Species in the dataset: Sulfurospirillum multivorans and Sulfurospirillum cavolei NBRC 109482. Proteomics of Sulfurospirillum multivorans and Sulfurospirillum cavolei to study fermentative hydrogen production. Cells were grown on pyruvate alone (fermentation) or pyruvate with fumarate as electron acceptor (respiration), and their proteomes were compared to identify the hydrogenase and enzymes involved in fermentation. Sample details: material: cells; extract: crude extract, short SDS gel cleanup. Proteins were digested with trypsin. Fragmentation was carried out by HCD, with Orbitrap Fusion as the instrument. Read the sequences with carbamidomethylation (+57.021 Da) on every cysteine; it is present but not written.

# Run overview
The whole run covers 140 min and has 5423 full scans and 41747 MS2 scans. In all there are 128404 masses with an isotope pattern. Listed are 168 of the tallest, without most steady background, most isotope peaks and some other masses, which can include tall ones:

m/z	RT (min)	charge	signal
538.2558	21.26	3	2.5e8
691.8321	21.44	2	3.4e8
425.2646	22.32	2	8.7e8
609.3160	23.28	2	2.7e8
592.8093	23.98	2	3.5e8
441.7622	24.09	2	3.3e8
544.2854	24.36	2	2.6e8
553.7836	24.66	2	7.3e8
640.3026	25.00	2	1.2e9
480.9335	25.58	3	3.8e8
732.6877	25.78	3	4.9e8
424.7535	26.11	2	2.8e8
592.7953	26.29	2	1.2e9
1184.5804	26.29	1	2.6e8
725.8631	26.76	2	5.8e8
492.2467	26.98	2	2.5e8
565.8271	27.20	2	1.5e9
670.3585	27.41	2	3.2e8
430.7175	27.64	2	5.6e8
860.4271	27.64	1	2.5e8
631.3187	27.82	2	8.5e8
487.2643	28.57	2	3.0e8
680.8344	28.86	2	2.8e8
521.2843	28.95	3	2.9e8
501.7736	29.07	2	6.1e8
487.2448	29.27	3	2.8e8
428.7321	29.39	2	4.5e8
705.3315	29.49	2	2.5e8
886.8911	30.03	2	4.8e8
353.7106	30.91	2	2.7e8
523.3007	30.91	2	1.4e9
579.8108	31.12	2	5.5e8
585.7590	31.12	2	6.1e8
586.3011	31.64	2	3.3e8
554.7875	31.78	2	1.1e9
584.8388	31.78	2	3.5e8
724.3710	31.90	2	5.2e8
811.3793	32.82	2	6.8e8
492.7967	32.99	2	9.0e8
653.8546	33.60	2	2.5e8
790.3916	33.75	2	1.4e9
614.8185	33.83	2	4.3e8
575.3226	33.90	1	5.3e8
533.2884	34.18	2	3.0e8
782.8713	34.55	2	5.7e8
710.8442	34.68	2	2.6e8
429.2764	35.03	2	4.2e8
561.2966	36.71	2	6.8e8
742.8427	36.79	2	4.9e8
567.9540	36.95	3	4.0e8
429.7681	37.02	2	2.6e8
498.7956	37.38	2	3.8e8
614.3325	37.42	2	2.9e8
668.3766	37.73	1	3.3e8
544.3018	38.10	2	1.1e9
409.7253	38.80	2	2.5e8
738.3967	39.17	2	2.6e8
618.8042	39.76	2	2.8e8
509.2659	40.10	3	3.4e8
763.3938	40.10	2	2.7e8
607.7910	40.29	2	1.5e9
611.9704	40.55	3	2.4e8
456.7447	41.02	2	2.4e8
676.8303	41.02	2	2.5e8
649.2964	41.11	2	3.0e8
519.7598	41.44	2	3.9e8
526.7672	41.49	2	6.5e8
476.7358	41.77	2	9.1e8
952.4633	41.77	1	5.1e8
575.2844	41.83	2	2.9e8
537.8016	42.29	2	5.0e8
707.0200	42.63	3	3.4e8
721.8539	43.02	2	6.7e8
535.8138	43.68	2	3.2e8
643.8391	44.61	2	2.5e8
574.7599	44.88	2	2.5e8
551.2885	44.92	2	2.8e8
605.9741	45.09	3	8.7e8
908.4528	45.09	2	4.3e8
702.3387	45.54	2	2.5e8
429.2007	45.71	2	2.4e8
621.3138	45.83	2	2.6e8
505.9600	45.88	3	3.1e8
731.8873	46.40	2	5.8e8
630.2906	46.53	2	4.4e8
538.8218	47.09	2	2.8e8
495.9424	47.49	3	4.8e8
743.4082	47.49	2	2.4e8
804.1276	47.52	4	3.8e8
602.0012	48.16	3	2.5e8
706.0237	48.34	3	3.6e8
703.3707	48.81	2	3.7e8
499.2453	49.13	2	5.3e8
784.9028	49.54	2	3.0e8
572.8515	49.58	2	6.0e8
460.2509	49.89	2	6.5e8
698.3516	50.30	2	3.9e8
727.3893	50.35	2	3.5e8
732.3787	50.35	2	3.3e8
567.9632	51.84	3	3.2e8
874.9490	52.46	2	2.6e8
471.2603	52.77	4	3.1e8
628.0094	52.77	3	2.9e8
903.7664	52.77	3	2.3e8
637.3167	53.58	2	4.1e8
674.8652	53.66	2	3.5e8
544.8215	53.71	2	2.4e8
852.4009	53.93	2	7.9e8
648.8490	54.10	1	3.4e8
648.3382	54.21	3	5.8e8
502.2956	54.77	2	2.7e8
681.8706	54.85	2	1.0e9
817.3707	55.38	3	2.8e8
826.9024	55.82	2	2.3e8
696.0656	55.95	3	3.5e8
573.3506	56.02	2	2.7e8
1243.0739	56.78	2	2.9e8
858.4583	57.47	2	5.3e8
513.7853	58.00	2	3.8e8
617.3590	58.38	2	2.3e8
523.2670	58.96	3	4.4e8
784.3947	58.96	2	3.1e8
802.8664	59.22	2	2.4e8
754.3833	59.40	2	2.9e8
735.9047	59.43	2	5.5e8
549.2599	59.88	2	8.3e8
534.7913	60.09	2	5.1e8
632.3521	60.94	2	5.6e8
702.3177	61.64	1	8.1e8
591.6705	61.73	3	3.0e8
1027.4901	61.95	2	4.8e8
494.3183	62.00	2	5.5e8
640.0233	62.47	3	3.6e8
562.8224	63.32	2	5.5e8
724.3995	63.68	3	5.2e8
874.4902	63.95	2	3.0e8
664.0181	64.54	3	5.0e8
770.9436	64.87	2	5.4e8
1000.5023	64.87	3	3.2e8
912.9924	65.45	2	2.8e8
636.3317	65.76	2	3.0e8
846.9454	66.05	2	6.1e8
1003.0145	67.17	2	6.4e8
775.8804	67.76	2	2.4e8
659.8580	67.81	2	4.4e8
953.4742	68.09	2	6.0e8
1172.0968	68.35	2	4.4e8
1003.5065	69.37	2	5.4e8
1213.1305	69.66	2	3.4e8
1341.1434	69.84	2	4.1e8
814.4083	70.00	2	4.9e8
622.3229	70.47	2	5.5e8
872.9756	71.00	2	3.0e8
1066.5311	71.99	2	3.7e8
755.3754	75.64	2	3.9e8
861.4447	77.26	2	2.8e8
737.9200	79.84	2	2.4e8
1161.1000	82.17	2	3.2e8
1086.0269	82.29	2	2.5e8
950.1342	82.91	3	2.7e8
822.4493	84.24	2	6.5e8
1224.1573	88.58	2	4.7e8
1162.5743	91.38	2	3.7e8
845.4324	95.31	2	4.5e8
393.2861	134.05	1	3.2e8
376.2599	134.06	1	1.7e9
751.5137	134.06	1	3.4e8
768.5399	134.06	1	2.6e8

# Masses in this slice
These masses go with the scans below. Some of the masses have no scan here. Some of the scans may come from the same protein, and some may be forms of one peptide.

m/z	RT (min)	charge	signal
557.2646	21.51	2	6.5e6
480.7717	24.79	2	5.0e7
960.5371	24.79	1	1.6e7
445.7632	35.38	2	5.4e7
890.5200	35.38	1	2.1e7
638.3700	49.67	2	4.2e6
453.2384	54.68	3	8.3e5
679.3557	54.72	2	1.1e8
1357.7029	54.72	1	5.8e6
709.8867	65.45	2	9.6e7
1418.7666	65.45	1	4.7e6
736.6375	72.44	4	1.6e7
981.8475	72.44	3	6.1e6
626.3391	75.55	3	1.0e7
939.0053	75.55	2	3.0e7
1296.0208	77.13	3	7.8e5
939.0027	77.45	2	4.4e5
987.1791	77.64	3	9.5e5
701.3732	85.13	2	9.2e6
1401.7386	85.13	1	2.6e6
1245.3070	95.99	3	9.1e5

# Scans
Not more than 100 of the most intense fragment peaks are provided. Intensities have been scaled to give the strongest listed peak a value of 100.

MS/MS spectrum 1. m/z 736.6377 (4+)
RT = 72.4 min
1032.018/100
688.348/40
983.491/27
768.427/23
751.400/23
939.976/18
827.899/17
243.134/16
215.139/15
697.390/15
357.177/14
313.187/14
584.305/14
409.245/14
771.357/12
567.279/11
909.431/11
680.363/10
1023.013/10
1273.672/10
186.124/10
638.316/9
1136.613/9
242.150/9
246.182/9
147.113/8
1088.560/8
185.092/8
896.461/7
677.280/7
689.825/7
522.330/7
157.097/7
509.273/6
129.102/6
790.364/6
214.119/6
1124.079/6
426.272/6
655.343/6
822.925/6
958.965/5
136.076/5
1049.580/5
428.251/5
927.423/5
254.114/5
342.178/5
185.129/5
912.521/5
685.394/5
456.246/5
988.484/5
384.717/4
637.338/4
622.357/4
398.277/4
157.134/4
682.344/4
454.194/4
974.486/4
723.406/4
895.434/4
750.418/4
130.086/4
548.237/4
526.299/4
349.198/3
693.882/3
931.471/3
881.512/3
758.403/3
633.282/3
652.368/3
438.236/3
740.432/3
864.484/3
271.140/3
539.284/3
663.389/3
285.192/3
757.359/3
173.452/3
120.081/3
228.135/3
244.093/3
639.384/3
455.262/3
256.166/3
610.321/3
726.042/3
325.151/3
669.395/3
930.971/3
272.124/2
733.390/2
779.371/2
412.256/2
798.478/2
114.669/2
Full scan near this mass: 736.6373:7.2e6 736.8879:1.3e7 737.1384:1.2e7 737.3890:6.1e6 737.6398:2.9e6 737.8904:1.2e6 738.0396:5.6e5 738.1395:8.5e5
Possible peptides:
- LENVGALALPSSFEEIHSHNLYLYVK	near certain
Annotation: 120.081 [imm F]; 129.102 [y1-H2O+]; 130.086 [y1-NH3+]; 136.076 [imm Y]; 147.113 [y1+]; 157.097 [int(VG)]; 157.134 [int(AL-CO)]; 185.092 [int(PS)]; 185.129 [int(AL)]; 186.124 [int(NV-CO)]; 214.119 [int(NV)]; 215.139 [a2+]; 228.135 [int(NL)]; 242.150 [int(GAL)]; 243.134 [b2+]; 244.093 [int(EN)]; 246.182 [y2+]; 254.114 [int(PSS-H2O)]; 256.166 [int(ALA)]; 271.140 [int(NVG)]; 272.124 [int(PSS)]; 313.187 [int(GALA)]; 342.178 [int(NVGA)]; 357.177 [b3+]; 409.245 [y3+]; 428.251 [a4+]; 438.236 [b4-H2O+]; 456.246 [b4+]; 522.330 [y4+]; 539.284 [int(YLYV)]; 548.237 [int(PSSFE)]; 567.279 [b6-NH3+]; 584.305 [b6+]; 637.338 [y10++]; 669.395 [a7+]; 677.280 [int(PSSFEE)]; 680.363 [b7-NH3+]; 685.394 [y5+]; 688.348 [y17+++]; 693.882 [y11++]; 697.390 [b7+]; 726.042 [y18+++]; 740.432 [a8+]; 750.418 [b8-H2O+]; 751.400 [b8-NH3+]; 758.403 [y12++]; 768.427 [b8+]; 798.478 [y6+]; 822.925 [y13++]; 864.484 [b9-NH3+]; 881.512 [b9+]; 896.461 [y14++]; 912.521 [y7+]; 930.971 [y15-H2O++]; 931.471 [y15-H2O++ 13C]; 939.976 [y15++]; 974.486 [y16-H2O++]; 983.491 [y16++]; 1023.013 [y17-H2O++]; 1032.018 [y17++]; 1049.580 [y8+]; 1088.560 [y18++]; 1124.079 [y19++]; 1136.613 [y9+]; 1273.672 [y10+]

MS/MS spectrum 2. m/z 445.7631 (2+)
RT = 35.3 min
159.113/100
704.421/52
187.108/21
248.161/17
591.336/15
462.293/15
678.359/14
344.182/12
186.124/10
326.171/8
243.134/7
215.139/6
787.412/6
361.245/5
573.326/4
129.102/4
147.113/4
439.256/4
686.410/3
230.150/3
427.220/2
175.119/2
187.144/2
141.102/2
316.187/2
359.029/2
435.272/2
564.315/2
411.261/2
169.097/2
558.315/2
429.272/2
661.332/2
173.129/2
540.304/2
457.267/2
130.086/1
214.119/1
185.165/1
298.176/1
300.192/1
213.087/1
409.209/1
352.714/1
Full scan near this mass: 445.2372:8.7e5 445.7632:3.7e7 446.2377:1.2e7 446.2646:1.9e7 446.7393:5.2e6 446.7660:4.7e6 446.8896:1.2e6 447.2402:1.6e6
Possible peptides:
- SVLETITK	near certain
Annotation: 129.102 [y1-H2O+]; 130.086 [y1-NH3+]; 147.113 [y1+]; 159.113 [a2+]; 169.097 [b2-H2O+]; 187.108 [b2+]; 187.144 [int(TI-CO)]; 215.139 [int(TI)]; 230.150 [y2-H2O+]; 243.134 [int(LE)]; 248.161 [y2+]; 298.176 [int(TIT-H2O)]; 300.192 [b3+]; 316.187 [int(TIT)]; 326.171 [int(LET-H2O)]; 344.182 [int(LET)]; 352.714 [y6++]; 361.245 [y3+]; 457.267 [int(LETI)]; 462.293 [y4+]; 573.326 [y5-H2O+]; 591.336 [y5+]; 686.410 [y6-H2O+]; 704.421 [y6+]

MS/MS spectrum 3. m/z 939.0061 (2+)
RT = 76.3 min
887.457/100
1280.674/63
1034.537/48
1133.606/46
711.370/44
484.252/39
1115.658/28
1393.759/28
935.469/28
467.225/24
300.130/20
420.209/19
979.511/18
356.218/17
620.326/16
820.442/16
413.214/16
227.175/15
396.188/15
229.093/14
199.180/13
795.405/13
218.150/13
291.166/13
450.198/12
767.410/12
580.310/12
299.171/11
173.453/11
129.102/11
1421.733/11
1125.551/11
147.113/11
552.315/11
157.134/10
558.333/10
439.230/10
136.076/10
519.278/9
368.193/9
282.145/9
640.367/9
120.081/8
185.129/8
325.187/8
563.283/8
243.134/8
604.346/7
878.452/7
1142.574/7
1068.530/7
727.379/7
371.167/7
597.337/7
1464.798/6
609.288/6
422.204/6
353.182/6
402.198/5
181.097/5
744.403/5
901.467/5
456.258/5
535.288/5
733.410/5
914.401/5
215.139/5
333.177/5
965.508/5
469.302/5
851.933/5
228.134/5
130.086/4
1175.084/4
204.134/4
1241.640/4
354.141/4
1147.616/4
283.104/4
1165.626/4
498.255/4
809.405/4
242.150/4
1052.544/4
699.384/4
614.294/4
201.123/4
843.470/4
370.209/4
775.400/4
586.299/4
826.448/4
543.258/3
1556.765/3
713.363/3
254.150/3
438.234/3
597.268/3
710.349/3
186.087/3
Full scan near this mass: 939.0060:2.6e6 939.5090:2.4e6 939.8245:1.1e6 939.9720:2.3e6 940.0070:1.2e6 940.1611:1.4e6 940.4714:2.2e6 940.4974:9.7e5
Possible peptides:
- ALNNALFVVDSLTVESGK	near certain
Annotation: 120.081 [imm F]; 129.102 [y1-H2O+]; 130.086 [y1-NH3+]; 147.113 [y1+]; 157.134 [a2+]; 185.129 [b2+]; 186.087 [int(NA)]; 201.123 [int(SL)]; 204.134 [y2+]; 215.139 [int(LT)]; 228.134 [int(LN)]; 229.093 [int(NN)]; 282.145 [b3-NH3+]; 291.166 [y3+]; 299.171 [b3+]; 300.130 [int(NNA)]; 396.188 [b4-NH3+]; 402.198 [y4-H2O+]; 413.214 [b4+]; 420.209 [y4+]; 456.258 [a5+]; 467.225 [b5-NH3+]; 484.252 [b5+]; 519.278 [y5+]; 580.310 [b6-NH3+]; 597.337 [b6+]; 620.326 [y6+]; 727.379 [b7-NH3+]; 733.410 [y7+]; 744.403 [b7+]; 820.442 [y8+]; 826.448 [b8-NH3+]; 843.470 [b8+]; 935.469 [y9+]; 1034.537 [y10+]; 1133.606 [y11+]; 1280.674 [y12+]; 1393.759 [y13+]; 1464.798 [y14+]

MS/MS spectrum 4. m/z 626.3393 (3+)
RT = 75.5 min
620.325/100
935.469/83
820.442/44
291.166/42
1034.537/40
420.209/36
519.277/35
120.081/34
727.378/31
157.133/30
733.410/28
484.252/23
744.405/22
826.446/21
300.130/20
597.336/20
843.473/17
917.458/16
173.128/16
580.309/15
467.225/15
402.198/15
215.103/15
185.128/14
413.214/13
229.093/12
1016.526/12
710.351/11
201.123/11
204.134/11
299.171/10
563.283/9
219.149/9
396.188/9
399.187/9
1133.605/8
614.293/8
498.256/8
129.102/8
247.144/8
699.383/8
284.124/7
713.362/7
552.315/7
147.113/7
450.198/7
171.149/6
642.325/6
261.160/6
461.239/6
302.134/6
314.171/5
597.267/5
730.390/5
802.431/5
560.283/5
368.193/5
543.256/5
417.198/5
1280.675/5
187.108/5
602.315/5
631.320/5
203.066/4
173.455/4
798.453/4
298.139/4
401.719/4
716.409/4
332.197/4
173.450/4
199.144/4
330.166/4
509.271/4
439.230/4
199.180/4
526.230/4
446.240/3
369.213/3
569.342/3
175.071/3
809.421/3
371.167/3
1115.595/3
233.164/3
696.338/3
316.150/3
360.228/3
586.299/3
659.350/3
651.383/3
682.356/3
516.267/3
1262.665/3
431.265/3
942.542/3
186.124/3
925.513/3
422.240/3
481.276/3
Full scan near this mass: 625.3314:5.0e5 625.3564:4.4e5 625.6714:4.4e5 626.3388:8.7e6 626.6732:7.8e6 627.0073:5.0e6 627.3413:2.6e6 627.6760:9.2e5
The same neutral mass as scan 3, at another charge. The peaks in common include that scan's y5+, y6+, y7+, y8+, y9+, y10+, y11+ and y12+.
Possible peptides:
- ALNNALFVVDSLTVESGK	near certain
Annotation: 120.081 [imm F]; 129.102 [y1-H2O+]; 147.113 [y1+]; 157.133 [a2+]; 171.149 [int(VV-CO)]; 173.128 [int(SL-CO)]; 175.071 [int(DS-CO)]; 185.128 [b2+]; 186.124 [y2-H2O+]; 187.108 [y2-NH3+]; 199.144 [int(VV)]; 201.123 [int(SL)]; 203.066 [int(DS)]; 204.134 [y2+]; 215.103 [int(VD)]; 219.149 [int(FV-CO)]; 229.093 [int(NN)]; 233.164 [int(LF-CO)]; 247.144 [int(FV)]; 261.160 [int(LF)]; 284.124 [int(VDS-H2O)]; 291.166 [y3+]; 298.139 [int(DSL-H2O)]; 299.171 [b3+]; 300.130 [int(NNA)]; 302.134 [int(VDS)]; 314.171 [int(VVD)]; 316.150 [int(DSL)]; 330.166 [int(TVE)]; 332.197 [int(ALF)]; 360.228 [int(LFV)]; 396.188 [b4-NH3+]; 401.719 [y8-H2O++]; 402.198 [y4-H2O+]; 413.214 [b4+]; 417.198 [int(DSLT)]; 420.209 [y4+]; 431.265 [int(ALFV)]; 446.240 [int(NALF)]; 461.239 [int(FVVD)]; 467.225 [b5-NH3+]; 484.252 [b5+]; 519.277 [y5+]; 569.342 [a6+]; 580.309 [b6-NH3+]; 597.336 [b6+]; 602.315 [y6-H2O+]; 620.325 [y6+]; 716.409 [a7+]; 727.378 [b7-NH3+]; 733.410 [y7+]; 744.405 [b7+]; 802.431 [y8-H2O+]; 820.442 [y8+]; 826.446 [b8-NH3+]; 843.473 [b8+]; 917.458 [y9-H2O+]; 925.513 [b9-NH3+]; 935.469 [y9+]; 942.542 [b9+]; 1016.526 [y10-H2O+]; 1034.537 [y10+]; 1115.595 [y11-H2O+]; 1133.605 [y11+]; 1262.665 [y12-H2O+]; 1280.675 [y12+]

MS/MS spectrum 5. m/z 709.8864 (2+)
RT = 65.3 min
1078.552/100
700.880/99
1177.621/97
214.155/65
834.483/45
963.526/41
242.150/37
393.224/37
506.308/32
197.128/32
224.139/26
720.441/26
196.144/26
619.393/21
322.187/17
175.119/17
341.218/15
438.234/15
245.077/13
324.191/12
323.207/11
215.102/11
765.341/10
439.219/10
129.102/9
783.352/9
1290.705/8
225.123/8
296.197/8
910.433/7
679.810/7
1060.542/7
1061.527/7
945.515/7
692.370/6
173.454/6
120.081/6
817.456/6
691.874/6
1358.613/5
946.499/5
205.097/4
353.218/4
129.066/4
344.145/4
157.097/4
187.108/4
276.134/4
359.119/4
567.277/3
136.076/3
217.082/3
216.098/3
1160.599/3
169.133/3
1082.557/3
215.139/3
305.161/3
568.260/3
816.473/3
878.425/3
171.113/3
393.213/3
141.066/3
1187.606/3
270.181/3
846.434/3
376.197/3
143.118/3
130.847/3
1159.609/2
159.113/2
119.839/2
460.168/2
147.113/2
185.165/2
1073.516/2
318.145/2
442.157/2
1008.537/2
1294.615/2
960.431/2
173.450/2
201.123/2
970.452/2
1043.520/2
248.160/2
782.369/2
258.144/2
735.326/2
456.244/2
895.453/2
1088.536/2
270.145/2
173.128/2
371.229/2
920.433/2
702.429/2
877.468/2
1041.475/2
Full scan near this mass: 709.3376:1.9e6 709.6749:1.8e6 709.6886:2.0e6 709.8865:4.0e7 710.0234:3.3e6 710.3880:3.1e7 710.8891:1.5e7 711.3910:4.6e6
Possible peptides:
- QLVDENTLLAFR	near certain
Annotation: 120.081 [imm F]; 175.119 [y1+]; 187.108 [int(VD-CO)]; 197.128 [int(TL-H2O)]; 214.155 [a2+]; 215.102 [int(VD)]; 215.139 [int(TL)]; 216.098 [int(NT)]; 217.082 [int(DE-CO)]; 224.139 [b2-H2O+]; 225.123 [b2-NH3+]; 242.150 [b2+]; 245.077 [int(DE)]; 305.161 [y2-NH3+]; 322.187 [y2+]; 323.207 [b3-H2O+]; 324.191 [b3-NH3+]; 341.218 [b3+]; 344.145 [int(VDE)]; 359.119 [int(DEN)]; 376.197 [y3-NH3+]; 393.224 [y3+]; 438.234 [b4-H2O+]; 439.219 [b4-NH3+]; 456.244 [b4+]; 460.168 [int(DENT)]; 506.308 [y4+]; 567.277 [b5-H2O+]; 568.260 [b5-NH3+]; 619.393 [y5+]; 700.880 [prec-H2O++]; 702.429 [y6-H2O+]; 720.441 [y6+]; 782.369 [b7-H2O+]; 783.352 [b7-NH3+]; 816.473 [y7-H2O+]; 817.456 [y7-NH3+]; 834.483 [y7+]; 895.453 [b8-H2O+]; 945.515 [y8-H2O+]; 946.499 [y8-NH3+]; 963.526 [y8+]; 1008.537 [b9-H2O+]; 1060.542 [y9-H2O+]; 1061.527 [y9-NH3+]; 1078.552 [y9+]; 1159.609 [y10-H2O+]; 1160.599 [y10-NH3+]; 1177.621 [y10+]; 1290.705 [y11+]

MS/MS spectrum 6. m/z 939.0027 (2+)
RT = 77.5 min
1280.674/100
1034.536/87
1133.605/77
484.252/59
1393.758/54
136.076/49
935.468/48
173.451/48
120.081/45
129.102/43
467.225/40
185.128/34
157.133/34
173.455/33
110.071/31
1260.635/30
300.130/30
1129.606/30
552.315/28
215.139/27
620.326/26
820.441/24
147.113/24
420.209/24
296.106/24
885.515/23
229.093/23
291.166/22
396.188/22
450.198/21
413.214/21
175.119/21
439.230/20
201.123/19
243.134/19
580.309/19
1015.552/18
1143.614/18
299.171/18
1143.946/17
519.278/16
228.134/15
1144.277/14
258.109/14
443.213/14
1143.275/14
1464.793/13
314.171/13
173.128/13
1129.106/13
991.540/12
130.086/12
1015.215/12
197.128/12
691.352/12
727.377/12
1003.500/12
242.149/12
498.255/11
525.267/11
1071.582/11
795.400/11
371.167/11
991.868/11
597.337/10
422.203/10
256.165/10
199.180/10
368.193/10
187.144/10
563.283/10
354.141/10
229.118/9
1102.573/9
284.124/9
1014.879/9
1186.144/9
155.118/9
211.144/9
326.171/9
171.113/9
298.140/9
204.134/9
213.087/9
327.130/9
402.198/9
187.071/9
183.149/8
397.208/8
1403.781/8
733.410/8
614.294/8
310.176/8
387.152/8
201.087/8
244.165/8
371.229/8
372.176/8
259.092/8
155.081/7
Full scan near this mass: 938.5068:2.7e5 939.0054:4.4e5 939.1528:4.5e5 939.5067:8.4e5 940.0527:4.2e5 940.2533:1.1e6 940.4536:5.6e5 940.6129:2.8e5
Same neutral mass as scan 4, at another charge, but 2 min later. The peaks in common include scan 4's y5+, y6+, y7+, y8+, y9+, y10+, y11+ and y12+.
Possible peptides:
- ALNNALFVVDSLTVESGK	near certain
Annotation: 120.081 [imm F]; 129.102 [y1-H2O+]; 130.086 [y1-NH3+]; 147.113 [y1+]; 157.133 [a2+]; 173.128 [int(SL-CO)]; 185.128 [b2+]; 187.144 [int(LT-CO)]; 197.128 [int(LT-H2O)]; 201.123 [int(SL)]; 204.134 [y2+]; 215.139 [int(LT)]; 228.134 [int(LN)]; 229.093 [int(NN)]; 229.118 [int(VE)]; 291.166 [y3+]; 299.171 [b3+]; 300.130 [int(NNA)]; 314.171 [int(VVD)]; 396.188 [b4-NH3+]; 402.198 [y4-H2O+]; 413.214 [b4+]; 420.209 [y4+]; 467.225 [b5-NH3+]; 484.252 [b5+]; 519.278 [y5+]; 580.309 [b6-NH3+]; 597.337 [b6+]; 620.326 [y6+]; 727.377 [b7-NH3+]; 733.410 [y7+]; 820.441 [y8+]; 935.468 [y9+]; 1034.536 [y10+]; 1133.605 [y11+]; 1280.674 [y12+]; 1393.758 [y13+]; 1464.793 [y14+]

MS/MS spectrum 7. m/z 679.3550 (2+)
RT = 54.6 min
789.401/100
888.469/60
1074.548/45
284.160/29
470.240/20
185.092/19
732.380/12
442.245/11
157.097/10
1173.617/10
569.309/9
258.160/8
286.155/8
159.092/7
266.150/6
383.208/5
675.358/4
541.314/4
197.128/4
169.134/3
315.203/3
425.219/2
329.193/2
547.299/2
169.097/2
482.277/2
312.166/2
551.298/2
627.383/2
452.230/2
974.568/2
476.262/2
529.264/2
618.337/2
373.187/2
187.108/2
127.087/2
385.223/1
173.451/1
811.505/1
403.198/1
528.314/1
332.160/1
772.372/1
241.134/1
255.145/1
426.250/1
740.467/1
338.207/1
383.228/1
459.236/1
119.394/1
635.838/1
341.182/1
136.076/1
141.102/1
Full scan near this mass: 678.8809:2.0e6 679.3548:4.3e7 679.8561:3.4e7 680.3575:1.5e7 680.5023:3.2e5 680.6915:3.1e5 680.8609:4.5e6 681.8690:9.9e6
Possible peptides:
- SPVWVGGGAAFGPR	near certain
Annotation: 157.097 [a2+]; 159.092 [imm W]; 169.134 [int(PV-CO)]; 185.092 [b2+]; 197.128 [int(PV)]; 255.145 [y2-NH3+]; 258.160 [int(VW-CO)]; 266.150 [b3-H2O+]; 284.160 [b3+]; 286.155 [int(VW)]; 312.166 [y3-NH3+]; 329.193 [y3+]; 373.187 [int(AFGP)]; 383.208 [int(PVW)]; 385.223 [int(VWV)]; 442.245 [a4+]; 452.230 [b4-H2O+]; 459.236 [y4-NH3+]; 470.240 [b4+]; 476.262 [y4+]; 482.277 [int(PVWV)]; 529.264 [y11-NH3++]; 541.314 [a5+]; 547.299 [y5+]; 551.298 [b5-H2O+]; 569.309 [b5+]; 618.337 [y6+]; 635.838 [y13++]; 675.358 [y7+]; 732.380 [y8+]; 772.372 [y9-NH3+]; 789.401 [y9+]; 888.469 [y10+]; 1074.548 [y11+]; 1173.617 [y12+]
Probably co-isolated: DVPAYAIVGGVPAK [z=2] - 315.203 [y3+]; 528.314 [y6+]; 627.383 [y7+]; 740.467 [y8+]; 811.505 [y9+]; 974.568 [y10+]

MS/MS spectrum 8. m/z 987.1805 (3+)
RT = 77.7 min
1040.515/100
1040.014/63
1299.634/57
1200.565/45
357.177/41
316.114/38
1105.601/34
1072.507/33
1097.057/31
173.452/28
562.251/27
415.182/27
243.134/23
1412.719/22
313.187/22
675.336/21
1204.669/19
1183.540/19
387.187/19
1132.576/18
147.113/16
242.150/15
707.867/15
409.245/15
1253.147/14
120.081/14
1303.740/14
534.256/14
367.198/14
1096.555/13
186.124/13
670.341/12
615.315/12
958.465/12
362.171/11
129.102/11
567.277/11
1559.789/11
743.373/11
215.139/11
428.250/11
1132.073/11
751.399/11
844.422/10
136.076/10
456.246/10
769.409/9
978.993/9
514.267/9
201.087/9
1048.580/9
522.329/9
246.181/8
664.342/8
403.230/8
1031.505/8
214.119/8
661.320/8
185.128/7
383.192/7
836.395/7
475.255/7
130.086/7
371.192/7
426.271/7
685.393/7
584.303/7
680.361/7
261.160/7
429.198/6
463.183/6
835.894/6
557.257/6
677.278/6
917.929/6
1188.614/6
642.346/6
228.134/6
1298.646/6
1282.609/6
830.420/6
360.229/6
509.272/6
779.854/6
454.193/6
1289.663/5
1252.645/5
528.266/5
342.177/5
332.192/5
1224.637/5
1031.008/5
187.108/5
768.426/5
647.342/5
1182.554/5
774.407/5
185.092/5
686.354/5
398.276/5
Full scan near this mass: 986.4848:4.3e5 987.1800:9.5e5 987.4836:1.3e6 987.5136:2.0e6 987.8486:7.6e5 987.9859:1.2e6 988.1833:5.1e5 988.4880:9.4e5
Possible peptides:
- LENVGALALPSSFEEIHSH[Oxidation]NLYLYVK	long shot
- LENVGALALPSSFEEIH[Oxidation]SHNLYLYVK	long shot
Annotation, assuming the first: 120.081 [imm F]; 129.102 [y1-H2O+]; 130.086 [y1-NH3+]; 136.076 [imm Y]; 147.113 [y1+]; 215.139 [a2+]; 228.134 [int(VGA)]; 242.150 [int(GAL)]; 243.134 [b2+]; 246.181 [y2+]; 313.187 [int(GALA)]; 342.177 [int(NVGA)]; 357.177 [b3+]; 409.245 [y3+]; 428.250 [a4+]; 456.246 [b4+]; 522.329 [y4+]; 567.277 [b6-NH3+]; 584.303 [b6+]; 677.278 [int(PSSFEE)]; 680.361 [b7-NH3+]; 685.393 [y5+]; 751.399 [b8-NH3+]; 768.426 [b8+]; 1031.008 [y17-H2O++]; 1031.505 [y17-NH3++]; 1040.014 [y17++]; 1040.515 [y17++ 13C]; 1096.555 [y18++]; 1097.057 [y18++ 13C]; 1132.073 [y19++]; 1132.576 [y19++ 13C]; 1188.614 [y20++]; 1252.645 [y22++]; 1253.147 [y22++ 13C]; 1289.663 [y10+]

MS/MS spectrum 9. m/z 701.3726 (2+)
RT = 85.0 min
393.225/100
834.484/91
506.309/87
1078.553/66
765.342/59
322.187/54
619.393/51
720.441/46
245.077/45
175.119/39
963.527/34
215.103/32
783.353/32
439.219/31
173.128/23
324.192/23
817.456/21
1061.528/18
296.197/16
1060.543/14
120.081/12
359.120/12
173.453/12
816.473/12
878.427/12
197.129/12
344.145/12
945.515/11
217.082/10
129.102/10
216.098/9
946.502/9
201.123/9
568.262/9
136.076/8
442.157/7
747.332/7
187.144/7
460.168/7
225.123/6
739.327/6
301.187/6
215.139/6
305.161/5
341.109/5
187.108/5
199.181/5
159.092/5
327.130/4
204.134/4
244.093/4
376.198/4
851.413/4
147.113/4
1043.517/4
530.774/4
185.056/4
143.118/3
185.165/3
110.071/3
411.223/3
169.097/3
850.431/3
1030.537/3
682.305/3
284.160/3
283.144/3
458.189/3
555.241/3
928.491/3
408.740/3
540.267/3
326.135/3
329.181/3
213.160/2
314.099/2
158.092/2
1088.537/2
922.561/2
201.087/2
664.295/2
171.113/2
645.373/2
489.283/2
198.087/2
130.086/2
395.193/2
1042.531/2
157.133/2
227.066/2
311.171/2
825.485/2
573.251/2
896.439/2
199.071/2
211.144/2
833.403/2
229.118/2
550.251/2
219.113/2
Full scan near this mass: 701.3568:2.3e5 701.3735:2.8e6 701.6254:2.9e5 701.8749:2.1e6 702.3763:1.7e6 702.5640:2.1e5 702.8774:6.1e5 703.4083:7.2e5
Against scan 5, the neutral mass is about 17.03 Da lighter. Recurring here: that scan's y2+, y3+, y4+, y5+, y6+, y7+, y8+ and y9+. Shifted by that mass: that scan's b2+ to 225.123, b3+ to 324.192, b4+ to 439.219.
Possible peptides:
- [Gln->pyro-Glu]-QLVDENTLLAFR	near certain
Annotation: 120.081 [imm F]; 158.092 [y1-NH3+]; 175.119 [y1+]; 185.165 [int(LV-CO)]; 187.108 [int(VD-CO)]; 187.144 [int(TL-CO)]; 197.129 [a2+]; 198.087 [int(NT-H2O)]; 213.160 [int(LV)]; 215.103 [int(VD)]; 215.139 [int(TL)]; 216.098 [int(NT)]; 217.082 [int(DE-CO)]; 219.113 [int(AF)]; 225.123 [b2+]; 227.066 [int(DE-H2O)]; 244.093 [int(EN)]; 245.077 [int(DE)]; 296.197 [a3+]; 305.161 [y2-NH3+]; 311.171 [int(NTL-H2O)]; 322.187 [y2+]; 324.192 [b3+]; 326.135 [int(VDE-H2O)]; 329.181 [int(NTL)]; 341.109 [int(DEN-H2O)]; 344.145 [int(VDE)]; 359.120 [int(DEN)]; 376.198 [y3-NH3+]; 393.225 [y3+]; 408.740 [y7-H2O++]; 411.223 [a4+]; 439.219 [b4+]; 458.189 [int(VDEN)]; 460.168 [int(DENT)]; 489.283 [y4-NH3+]; 506.309 [y4+]; 530.774 [y9-H2O++]; 540.267 [a5+]; 550.251 [b5-H2O+]; 568.262 [b5+]; 619.393 [y5+]; 664.295 [b6-H2O+]; 682.305 [b6+]; 720.441 [y6+]; 765.342 [b7-H2O+]; 783.353 [b7+]; 816.473 [y7-H2O+]; 817.456 [y7-NH3+]; 834.484 [y7+]; 878.427 [b8-H2O+]; 896.439 [b8+]; 945.515 [y8-H2O+]; 946.502 [y8-NH3+]; 963.527 [y8+]; 1060.543 [y9-H2O+]; 1061.528 [y9-NH3+]; 1078.553 [y9+]

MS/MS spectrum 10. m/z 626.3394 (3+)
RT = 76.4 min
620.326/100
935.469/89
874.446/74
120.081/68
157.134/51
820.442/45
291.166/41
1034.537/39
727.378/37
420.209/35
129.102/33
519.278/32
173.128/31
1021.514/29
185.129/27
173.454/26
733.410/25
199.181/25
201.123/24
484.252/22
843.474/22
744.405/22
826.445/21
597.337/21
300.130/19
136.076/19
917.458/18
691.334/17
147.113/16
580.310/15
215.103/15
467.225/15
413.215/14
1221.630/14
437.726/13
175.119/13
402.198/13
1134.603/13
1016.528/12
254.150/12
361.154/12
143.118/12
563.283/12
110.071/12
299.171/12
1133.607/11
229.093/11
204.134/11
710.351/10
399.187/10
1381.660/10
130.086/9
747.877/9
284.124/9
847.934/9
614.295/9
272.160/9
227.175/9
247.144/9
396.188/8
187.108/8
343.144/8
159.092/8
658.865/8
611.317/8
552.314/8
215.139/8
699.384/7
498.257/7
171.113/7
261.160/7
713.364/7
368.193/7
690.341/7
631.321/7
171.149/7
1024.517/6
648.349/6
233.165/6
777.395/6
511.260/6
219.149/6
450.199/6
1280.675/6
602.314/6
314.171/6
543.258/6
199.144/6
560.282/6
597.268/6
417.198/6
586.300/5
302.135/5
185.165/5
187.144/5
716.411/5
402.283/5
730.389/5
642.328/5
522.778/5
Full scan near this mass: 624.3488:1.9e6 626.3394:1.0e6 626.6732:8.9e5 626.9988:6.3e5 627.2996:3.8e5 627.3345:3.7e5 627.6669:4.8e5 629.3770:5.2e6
The same precursor as scan 4. Shared peaks include that scan's y5+, y6+, y7+, y8+, y9+, y10+, y11+ and y12+.
Possible peptides:
- ALNNALFVVDSLTVESGK	near certain
Annotation: 120.081 [imm F]; 129.102 [y1-H2O+]; 130.086 [y1-NH3+]; 147.113 [y1+]; 157.134 [a2+]; 171.149 [int(VV-CO)]; 173.128 [int(SL-CO)]; 185.129 [b2+]; 187.108 [y2-NH3+]; 187.144 [int(LT-CO)]; 199.144 [int(VV)]; 201.123 [int(SL)]; 204.134 [y2+]; 215.103 [int(VD)]; 215.139 [int(LT)]; 219.149 [int(FV-CO)]; 229.093 [int(NN)]; 233.165 [int(LF-CO)]; 247.144 [int(FV)]; 261.160 [int(LF)]; 284.124 [int(VDS-H2O)]; 291.166 [y3+]; 299.171 [b3+]; 300.130 [int(NNA)]; 302.135 [int(VDS)]; 314.171 [int(VVD)]; 396.188 [b4-NH3+]; 402.198 [y4-H2O+]; 413.215 [b4+]; 417.198 [int(DSLT)]; 420.209 [y4+]; 467.225 [b5-NH3+]; 484.252 [b5+]; 519.278 [y5+]; 580.310 [b6-NH3+]; 597.337 [b6+]; 602.314 [y6-H2O+]; 620.326 [y6+]; 716.411 [a7+]; 727.378 [b7-NH3+]; 733.410 [y7+]; 744.405 [b7+]; 820.442 [y8+]; 826.445 [b8-NH3+]; 843.474 [b8+]; 917.458 [y9-H2O+]; 935.469 [y9+]; 1016.528 [y10-H2O+]; 1034.537 [y10+]; 1133.607 [y11+]; 1280.675 [y12+]
Probably co-isolated: LASLICSLFPEMDKVR [z=3] - 175.119 [y1+]; 272.160 [b3+]; 402.283 [y3+]; 648.349 [y5+]; 777.395 [y6+]; 874.446 [y7+]; 1021.514 [y8+]; 1134.603 [y9+]; 1221.630 [y10+]; 1381.660 [y11+]

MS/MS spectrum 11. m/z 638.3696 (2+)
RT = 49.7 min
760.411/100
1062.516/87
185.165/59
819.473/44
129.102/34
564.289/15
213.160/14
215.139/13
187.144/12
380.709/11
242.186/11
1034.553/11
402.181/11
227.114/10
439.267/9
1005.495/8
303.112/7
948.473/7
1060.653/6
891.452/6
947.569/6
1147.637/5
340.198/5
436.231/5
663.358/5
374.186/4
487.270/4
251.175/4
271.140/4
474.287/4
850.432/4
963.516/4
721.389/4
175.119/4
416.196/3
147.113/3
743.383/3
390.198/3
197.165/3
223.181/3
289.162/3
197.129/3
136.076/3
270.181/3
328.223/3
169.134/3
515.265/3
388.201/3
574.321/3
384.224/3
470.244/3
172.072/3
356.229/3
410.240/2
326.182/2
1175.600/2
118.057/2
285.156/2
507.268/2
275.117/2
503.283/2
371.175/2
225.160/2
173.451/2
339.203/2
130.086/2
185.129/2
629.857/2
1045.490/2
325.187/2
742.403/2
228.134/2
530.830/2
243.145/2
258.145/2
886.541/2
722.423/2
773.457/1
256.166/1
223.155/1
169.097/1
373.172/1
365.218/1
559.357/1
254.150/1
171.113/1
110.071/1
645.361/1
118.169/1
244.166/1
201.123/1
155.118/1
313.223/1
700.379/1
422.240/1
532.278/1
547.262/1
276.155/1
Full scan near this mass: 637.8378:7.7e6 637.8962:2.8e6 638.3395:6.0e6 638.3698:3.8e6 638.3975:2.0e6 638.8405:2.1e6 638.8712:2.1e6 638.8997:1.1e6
Possible peptides:
- KLALEFALNEK	very likely
Annotation: 129.102 [y1-H2O+]; 130.086 [y1-NH3+]; 147.113 [y1+]; 225.160 [b2-NH3+]; 242.186 [b2+]; 258.145 [y2-H2O+]; 276.155 [y2+]; 313.223 [b3+]; 373.172 [y3-NH3+]; 390.198 [y3+]; 503.283 [y4+]; 574.321 [y5+]; 629.857 [prec-NH3++]; 721.389 [y6+]; 773.457 [b7+]; 850.432 [y7+]; 886.541 [b8+]; 963.516 [y8+]; 1034.553 [y9+]; 1147.637 [y10+]
Probably co-isolated: VIGGGMPVGAFGGR [z=2] - 175.119 [y1+]; 213.160 [b2+]; 270.181 [b3+]; 289.162 [y3+]; 384.224 [b5+]; 436.231 [y4+]; 507.268 [y5+]; 515.265 [b6+]; 564.289 [y6+]; 663.358 [y7+]; 760.411 [y8+]; 891.452 [y9+]; 948.473 [y10+]; 1005.495 [y11+]; 1062.516 [y12+]; 1175.600 [y13+]

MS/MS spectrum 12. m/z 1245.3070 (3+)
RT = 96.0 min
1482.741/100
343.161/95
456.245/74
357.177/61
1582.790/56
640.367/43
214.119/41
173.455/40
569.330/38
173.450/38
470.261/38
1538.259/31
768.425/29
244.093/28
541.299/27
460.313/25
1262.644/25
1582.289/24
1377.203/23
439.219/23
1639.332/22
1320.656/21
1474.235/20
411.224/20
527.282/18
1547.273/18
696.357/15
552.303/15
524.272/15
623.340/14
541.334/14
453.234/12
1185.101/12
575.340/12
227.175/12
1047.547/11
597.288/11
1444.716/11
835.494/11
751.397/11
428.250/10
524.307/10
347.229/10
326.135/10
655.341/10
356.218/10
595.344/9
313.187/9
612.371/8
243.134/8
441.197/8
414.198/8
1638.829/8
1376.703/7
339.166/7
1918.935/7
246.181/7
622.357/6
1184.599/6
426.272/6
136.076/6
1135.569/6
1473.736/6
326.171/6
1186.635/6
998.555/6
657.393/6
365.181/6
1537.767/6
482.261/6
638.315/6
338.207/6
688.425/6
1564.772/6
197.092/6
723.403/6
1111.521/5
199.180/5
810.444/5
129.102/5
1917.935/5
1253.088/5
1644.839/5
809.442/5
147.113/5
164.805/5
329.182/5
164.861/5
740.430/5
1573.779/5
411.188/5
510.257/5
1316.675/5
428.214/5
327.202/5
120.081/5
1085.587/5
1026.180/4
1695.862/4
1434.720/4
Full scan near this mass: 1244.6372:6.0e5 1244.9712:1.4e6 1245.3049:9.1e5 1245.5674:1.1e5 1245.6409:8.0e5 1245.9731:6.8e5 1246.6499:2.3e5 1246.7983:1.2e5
Possible peptides: no reliable match

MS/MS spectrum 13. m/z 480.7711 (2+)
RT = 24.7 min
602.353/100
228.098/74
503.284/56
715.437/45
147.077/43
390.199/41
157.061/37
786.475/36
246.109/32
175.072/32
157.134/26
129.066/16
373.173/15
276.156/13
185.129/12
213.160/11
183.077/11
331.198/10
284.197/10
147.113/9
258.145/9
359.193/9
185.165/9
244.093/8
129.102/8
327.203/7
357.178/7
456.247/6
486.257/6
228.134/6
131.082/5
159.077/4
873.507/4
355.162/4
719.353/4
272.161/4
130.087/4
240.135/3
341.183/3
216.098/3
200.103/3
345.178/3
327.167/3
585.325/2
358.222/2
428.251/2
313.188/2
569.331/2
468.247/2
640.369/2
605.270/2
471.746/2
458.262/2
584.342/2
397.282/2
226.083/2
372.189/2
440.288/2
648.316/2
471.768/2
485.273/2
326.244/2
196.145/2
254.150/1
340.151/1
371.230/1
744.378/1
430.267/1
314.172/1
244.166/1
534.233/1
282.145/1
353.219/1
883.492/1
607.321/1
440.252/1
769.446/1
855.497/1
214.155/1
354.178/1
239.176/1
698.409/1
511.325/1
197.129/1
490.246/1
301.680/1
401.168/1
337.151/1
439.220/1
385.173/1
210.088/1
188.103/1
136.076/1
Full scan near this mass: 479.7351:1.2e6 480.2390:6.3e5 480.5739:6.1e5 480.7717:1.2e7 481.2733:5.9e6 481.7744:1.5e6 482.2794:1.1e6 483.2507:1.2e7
Possible peptides:
- SSAIVLNEK	near certain
Annotation: 129.102 [y1-H2O+]; 130.087 [y1-NH3+]; 131.082 [int(SA-CO)]; 147.077 [a2+]; 147.113 [y1+]; 157.061 [b2-H2O+]; 157.134 [int(AI-CO)]; 159.077 [int(SA)]; 175.072 [b2+]; 185.129 [int(AI)]; 185.165 [int(IV-CO)]; 213.160 [int(IV)]; 216.098 [int(NE-CO)]; 226.083 [int(NE-H2O)]; 228.098 [b3-H2O+]; 228.134 [int(LN)]; 244.093 [int(NE)]; 246.109 [b3+]; 254.150 [int(SAI-H2O)]; 258.145 [y2-H2O+]; 272.161 [int(SAI)]; 276.156 [y2+]; 284.197 [int(AIV)]; 301.680 [y5++]; 326.244 [int(IVL)]; 327.203 [int(VLN)]; 331.198 [a4+]; 341.183 [b4-H2O+]; 357.178 [int(LNE)]; 358.222 [y6++]; 359.193 [b4+]; 371.230 [int(SAIV)]; 372.189 [y3-H2O+]; 373.173 [y3-NH3+]; 390.199 [y3+]; 397.282 [int(AIVL)]; 428.251 [y8-H2O++]; 430.267 [a5+]; 440.252 [b5-H2O+]; 440.288 [int(IVLN)]; 456.247 [int(VLNE)]; 458.262 [b5+]; 471.768 [prec-H2O++]; 485.273 [y4-H2O+]; 486.257 [y4-NH3+]; 503.284 [y4+]; 584.342 [y5-H2O+]; 585.325 [y5-NH3+]; 602.353 [y5+]; 698.409 [y6-NH3+]; 715.437 [y6+]; 769.446 [y7-NH3+]; 786.475 [y7+]; 855.497 [y8-H2O+]; 873.507 [y8+]
Probably co-isolated: QLAGTSMPR [z=2] - 313.188 [b3+]; 490.246 [y4+]; 648.316 [y6+]; 719.353 [y7+]

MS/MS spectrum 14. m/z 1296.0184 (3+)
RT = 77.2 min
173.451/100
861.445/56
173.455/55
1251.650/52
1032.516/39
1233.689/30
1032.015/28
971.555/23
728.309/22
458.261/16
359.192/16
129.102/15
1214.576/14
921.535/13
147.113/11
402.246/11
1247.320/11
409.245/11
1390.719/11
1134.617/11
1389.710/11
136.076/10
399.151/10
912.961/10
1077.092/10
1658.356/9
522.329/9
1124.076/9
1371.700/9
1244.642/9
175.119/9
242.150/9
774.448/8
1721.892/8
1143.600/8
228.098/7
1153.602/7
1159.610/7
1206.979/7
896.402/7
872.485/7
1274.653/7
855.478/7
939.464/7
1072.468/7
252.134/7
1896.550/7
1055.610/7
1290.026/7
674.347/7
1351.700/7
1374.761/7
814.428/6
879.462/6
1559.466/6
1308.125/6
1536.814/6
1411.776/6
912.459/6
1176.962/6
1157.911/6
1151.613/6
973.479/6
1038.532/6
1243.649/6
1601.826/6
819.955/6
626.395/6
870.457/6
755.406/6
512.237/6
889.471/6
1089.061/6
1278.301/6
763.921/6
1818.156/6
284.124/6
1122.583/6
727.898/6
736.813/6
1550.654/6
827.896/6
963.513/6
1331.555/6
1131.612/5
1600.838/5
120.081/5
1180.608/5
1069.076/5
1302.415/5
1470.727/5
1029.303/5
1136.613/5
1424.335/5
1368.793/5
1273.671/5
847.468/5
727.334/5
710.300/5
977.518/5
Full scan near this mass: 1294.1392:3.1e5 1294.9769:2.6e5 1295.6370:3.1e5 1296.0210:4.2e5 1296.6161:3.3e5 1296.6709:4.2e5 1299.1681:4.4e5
Possible peptides:
- SSAIVLNEKLENVGALALPSSFEEIHSHNLYLYVK picked at isotope +1	very likely
Annotation: 120.081 [imm F]; 129.102 [y1-H2O+]; 136.076 [imm Y]; 147.113 [y1+]; 228.098 [b3-H2O+]; 359.192 [b4+]; 409.245 [y3+]; 458.261 [b5+]; 522.329 [y4+]; 727.898 [b14++]; 814.428 [b8+]; 819.955 [b16++]; 855.478 [b17++]; 1032.015 [y17++]; 1032.516 [y17++ 13C]; 1055.610 [b10+]; 1124.076 [y19++]; 1136.613 [y9+]; 1180.608 [y20++]; 1244.642 [y22++]; 1273.671 [y10+]; 1290.026 [prec-NH3+++]; 1600.838 [b30++]

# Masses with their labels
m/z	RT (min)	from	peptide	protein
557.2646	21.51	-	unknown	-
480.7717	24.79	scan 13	SSAIVLNEK	rplD
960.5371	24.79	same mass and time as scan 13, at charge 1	SSAIVLNEK	rplD
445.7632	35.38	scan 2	SVLETITK	rplD
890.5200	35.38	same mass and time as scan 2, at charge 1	SVLETITK	rplD
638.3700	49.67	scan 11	KLALEFALNEK	rplD
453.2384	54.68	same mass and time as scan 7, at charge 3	SPVWVGGGAAFGPR	rplD
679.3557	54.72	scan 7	SPVWVGGGAAFGPR	rplD
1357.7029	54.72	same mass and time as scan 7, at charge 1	SPVWVGGGAAFGPR	rplD
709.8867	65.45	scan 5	QLVDENTLLAFR	rplD
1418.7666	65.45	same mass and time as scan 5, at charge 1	QLVDENTLLAFR	rplD
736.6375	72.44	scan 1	LENVGALALPSSFEEIHSHNLYLYVK	rplD
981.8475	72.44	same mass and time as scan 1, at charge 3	LENVGALALPSSFEEIHSHNLYLYVK	rplD
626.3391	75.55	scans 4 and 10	ALNNALFVVDSLTVESGK	rplD
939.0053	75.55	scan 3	ALNNALFVVDSLTVESGK	rplD
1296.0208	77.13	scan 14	SSAIVLNEKLENVGALALPSSFEEIHSHNLYLYVK picked at isotope +1	rplD
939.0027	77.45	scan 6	ALNNALFVVDSLTVESGK	rplD
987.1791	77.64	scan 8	LENVGALALPSSFEEIHSH[Oxidation]NLYLYVK (only a guess)	rplD, if the peptide is right
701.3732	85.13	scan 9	[Gln->pyro-Glu]-QLVDENTLLAFR	rplD
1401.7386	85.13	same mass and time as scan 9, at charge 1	[Gln->pyro-Glu]-QLVDENTLLAFR	rplD
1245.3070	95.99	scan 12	unknown	-

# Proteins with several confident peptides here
- Scans 1, 2, 3, 4, 5, 6, 7, 9, 10, 11, 13 and 14: 8 peptides of Large ribosomal subunit protein uL4 (rplD, A0AA86DZ38). These scans cover residues 2-36, 78-91, 106-134, 155-166 and 195-202 of its 204 residues. Scan 8 may belong here too.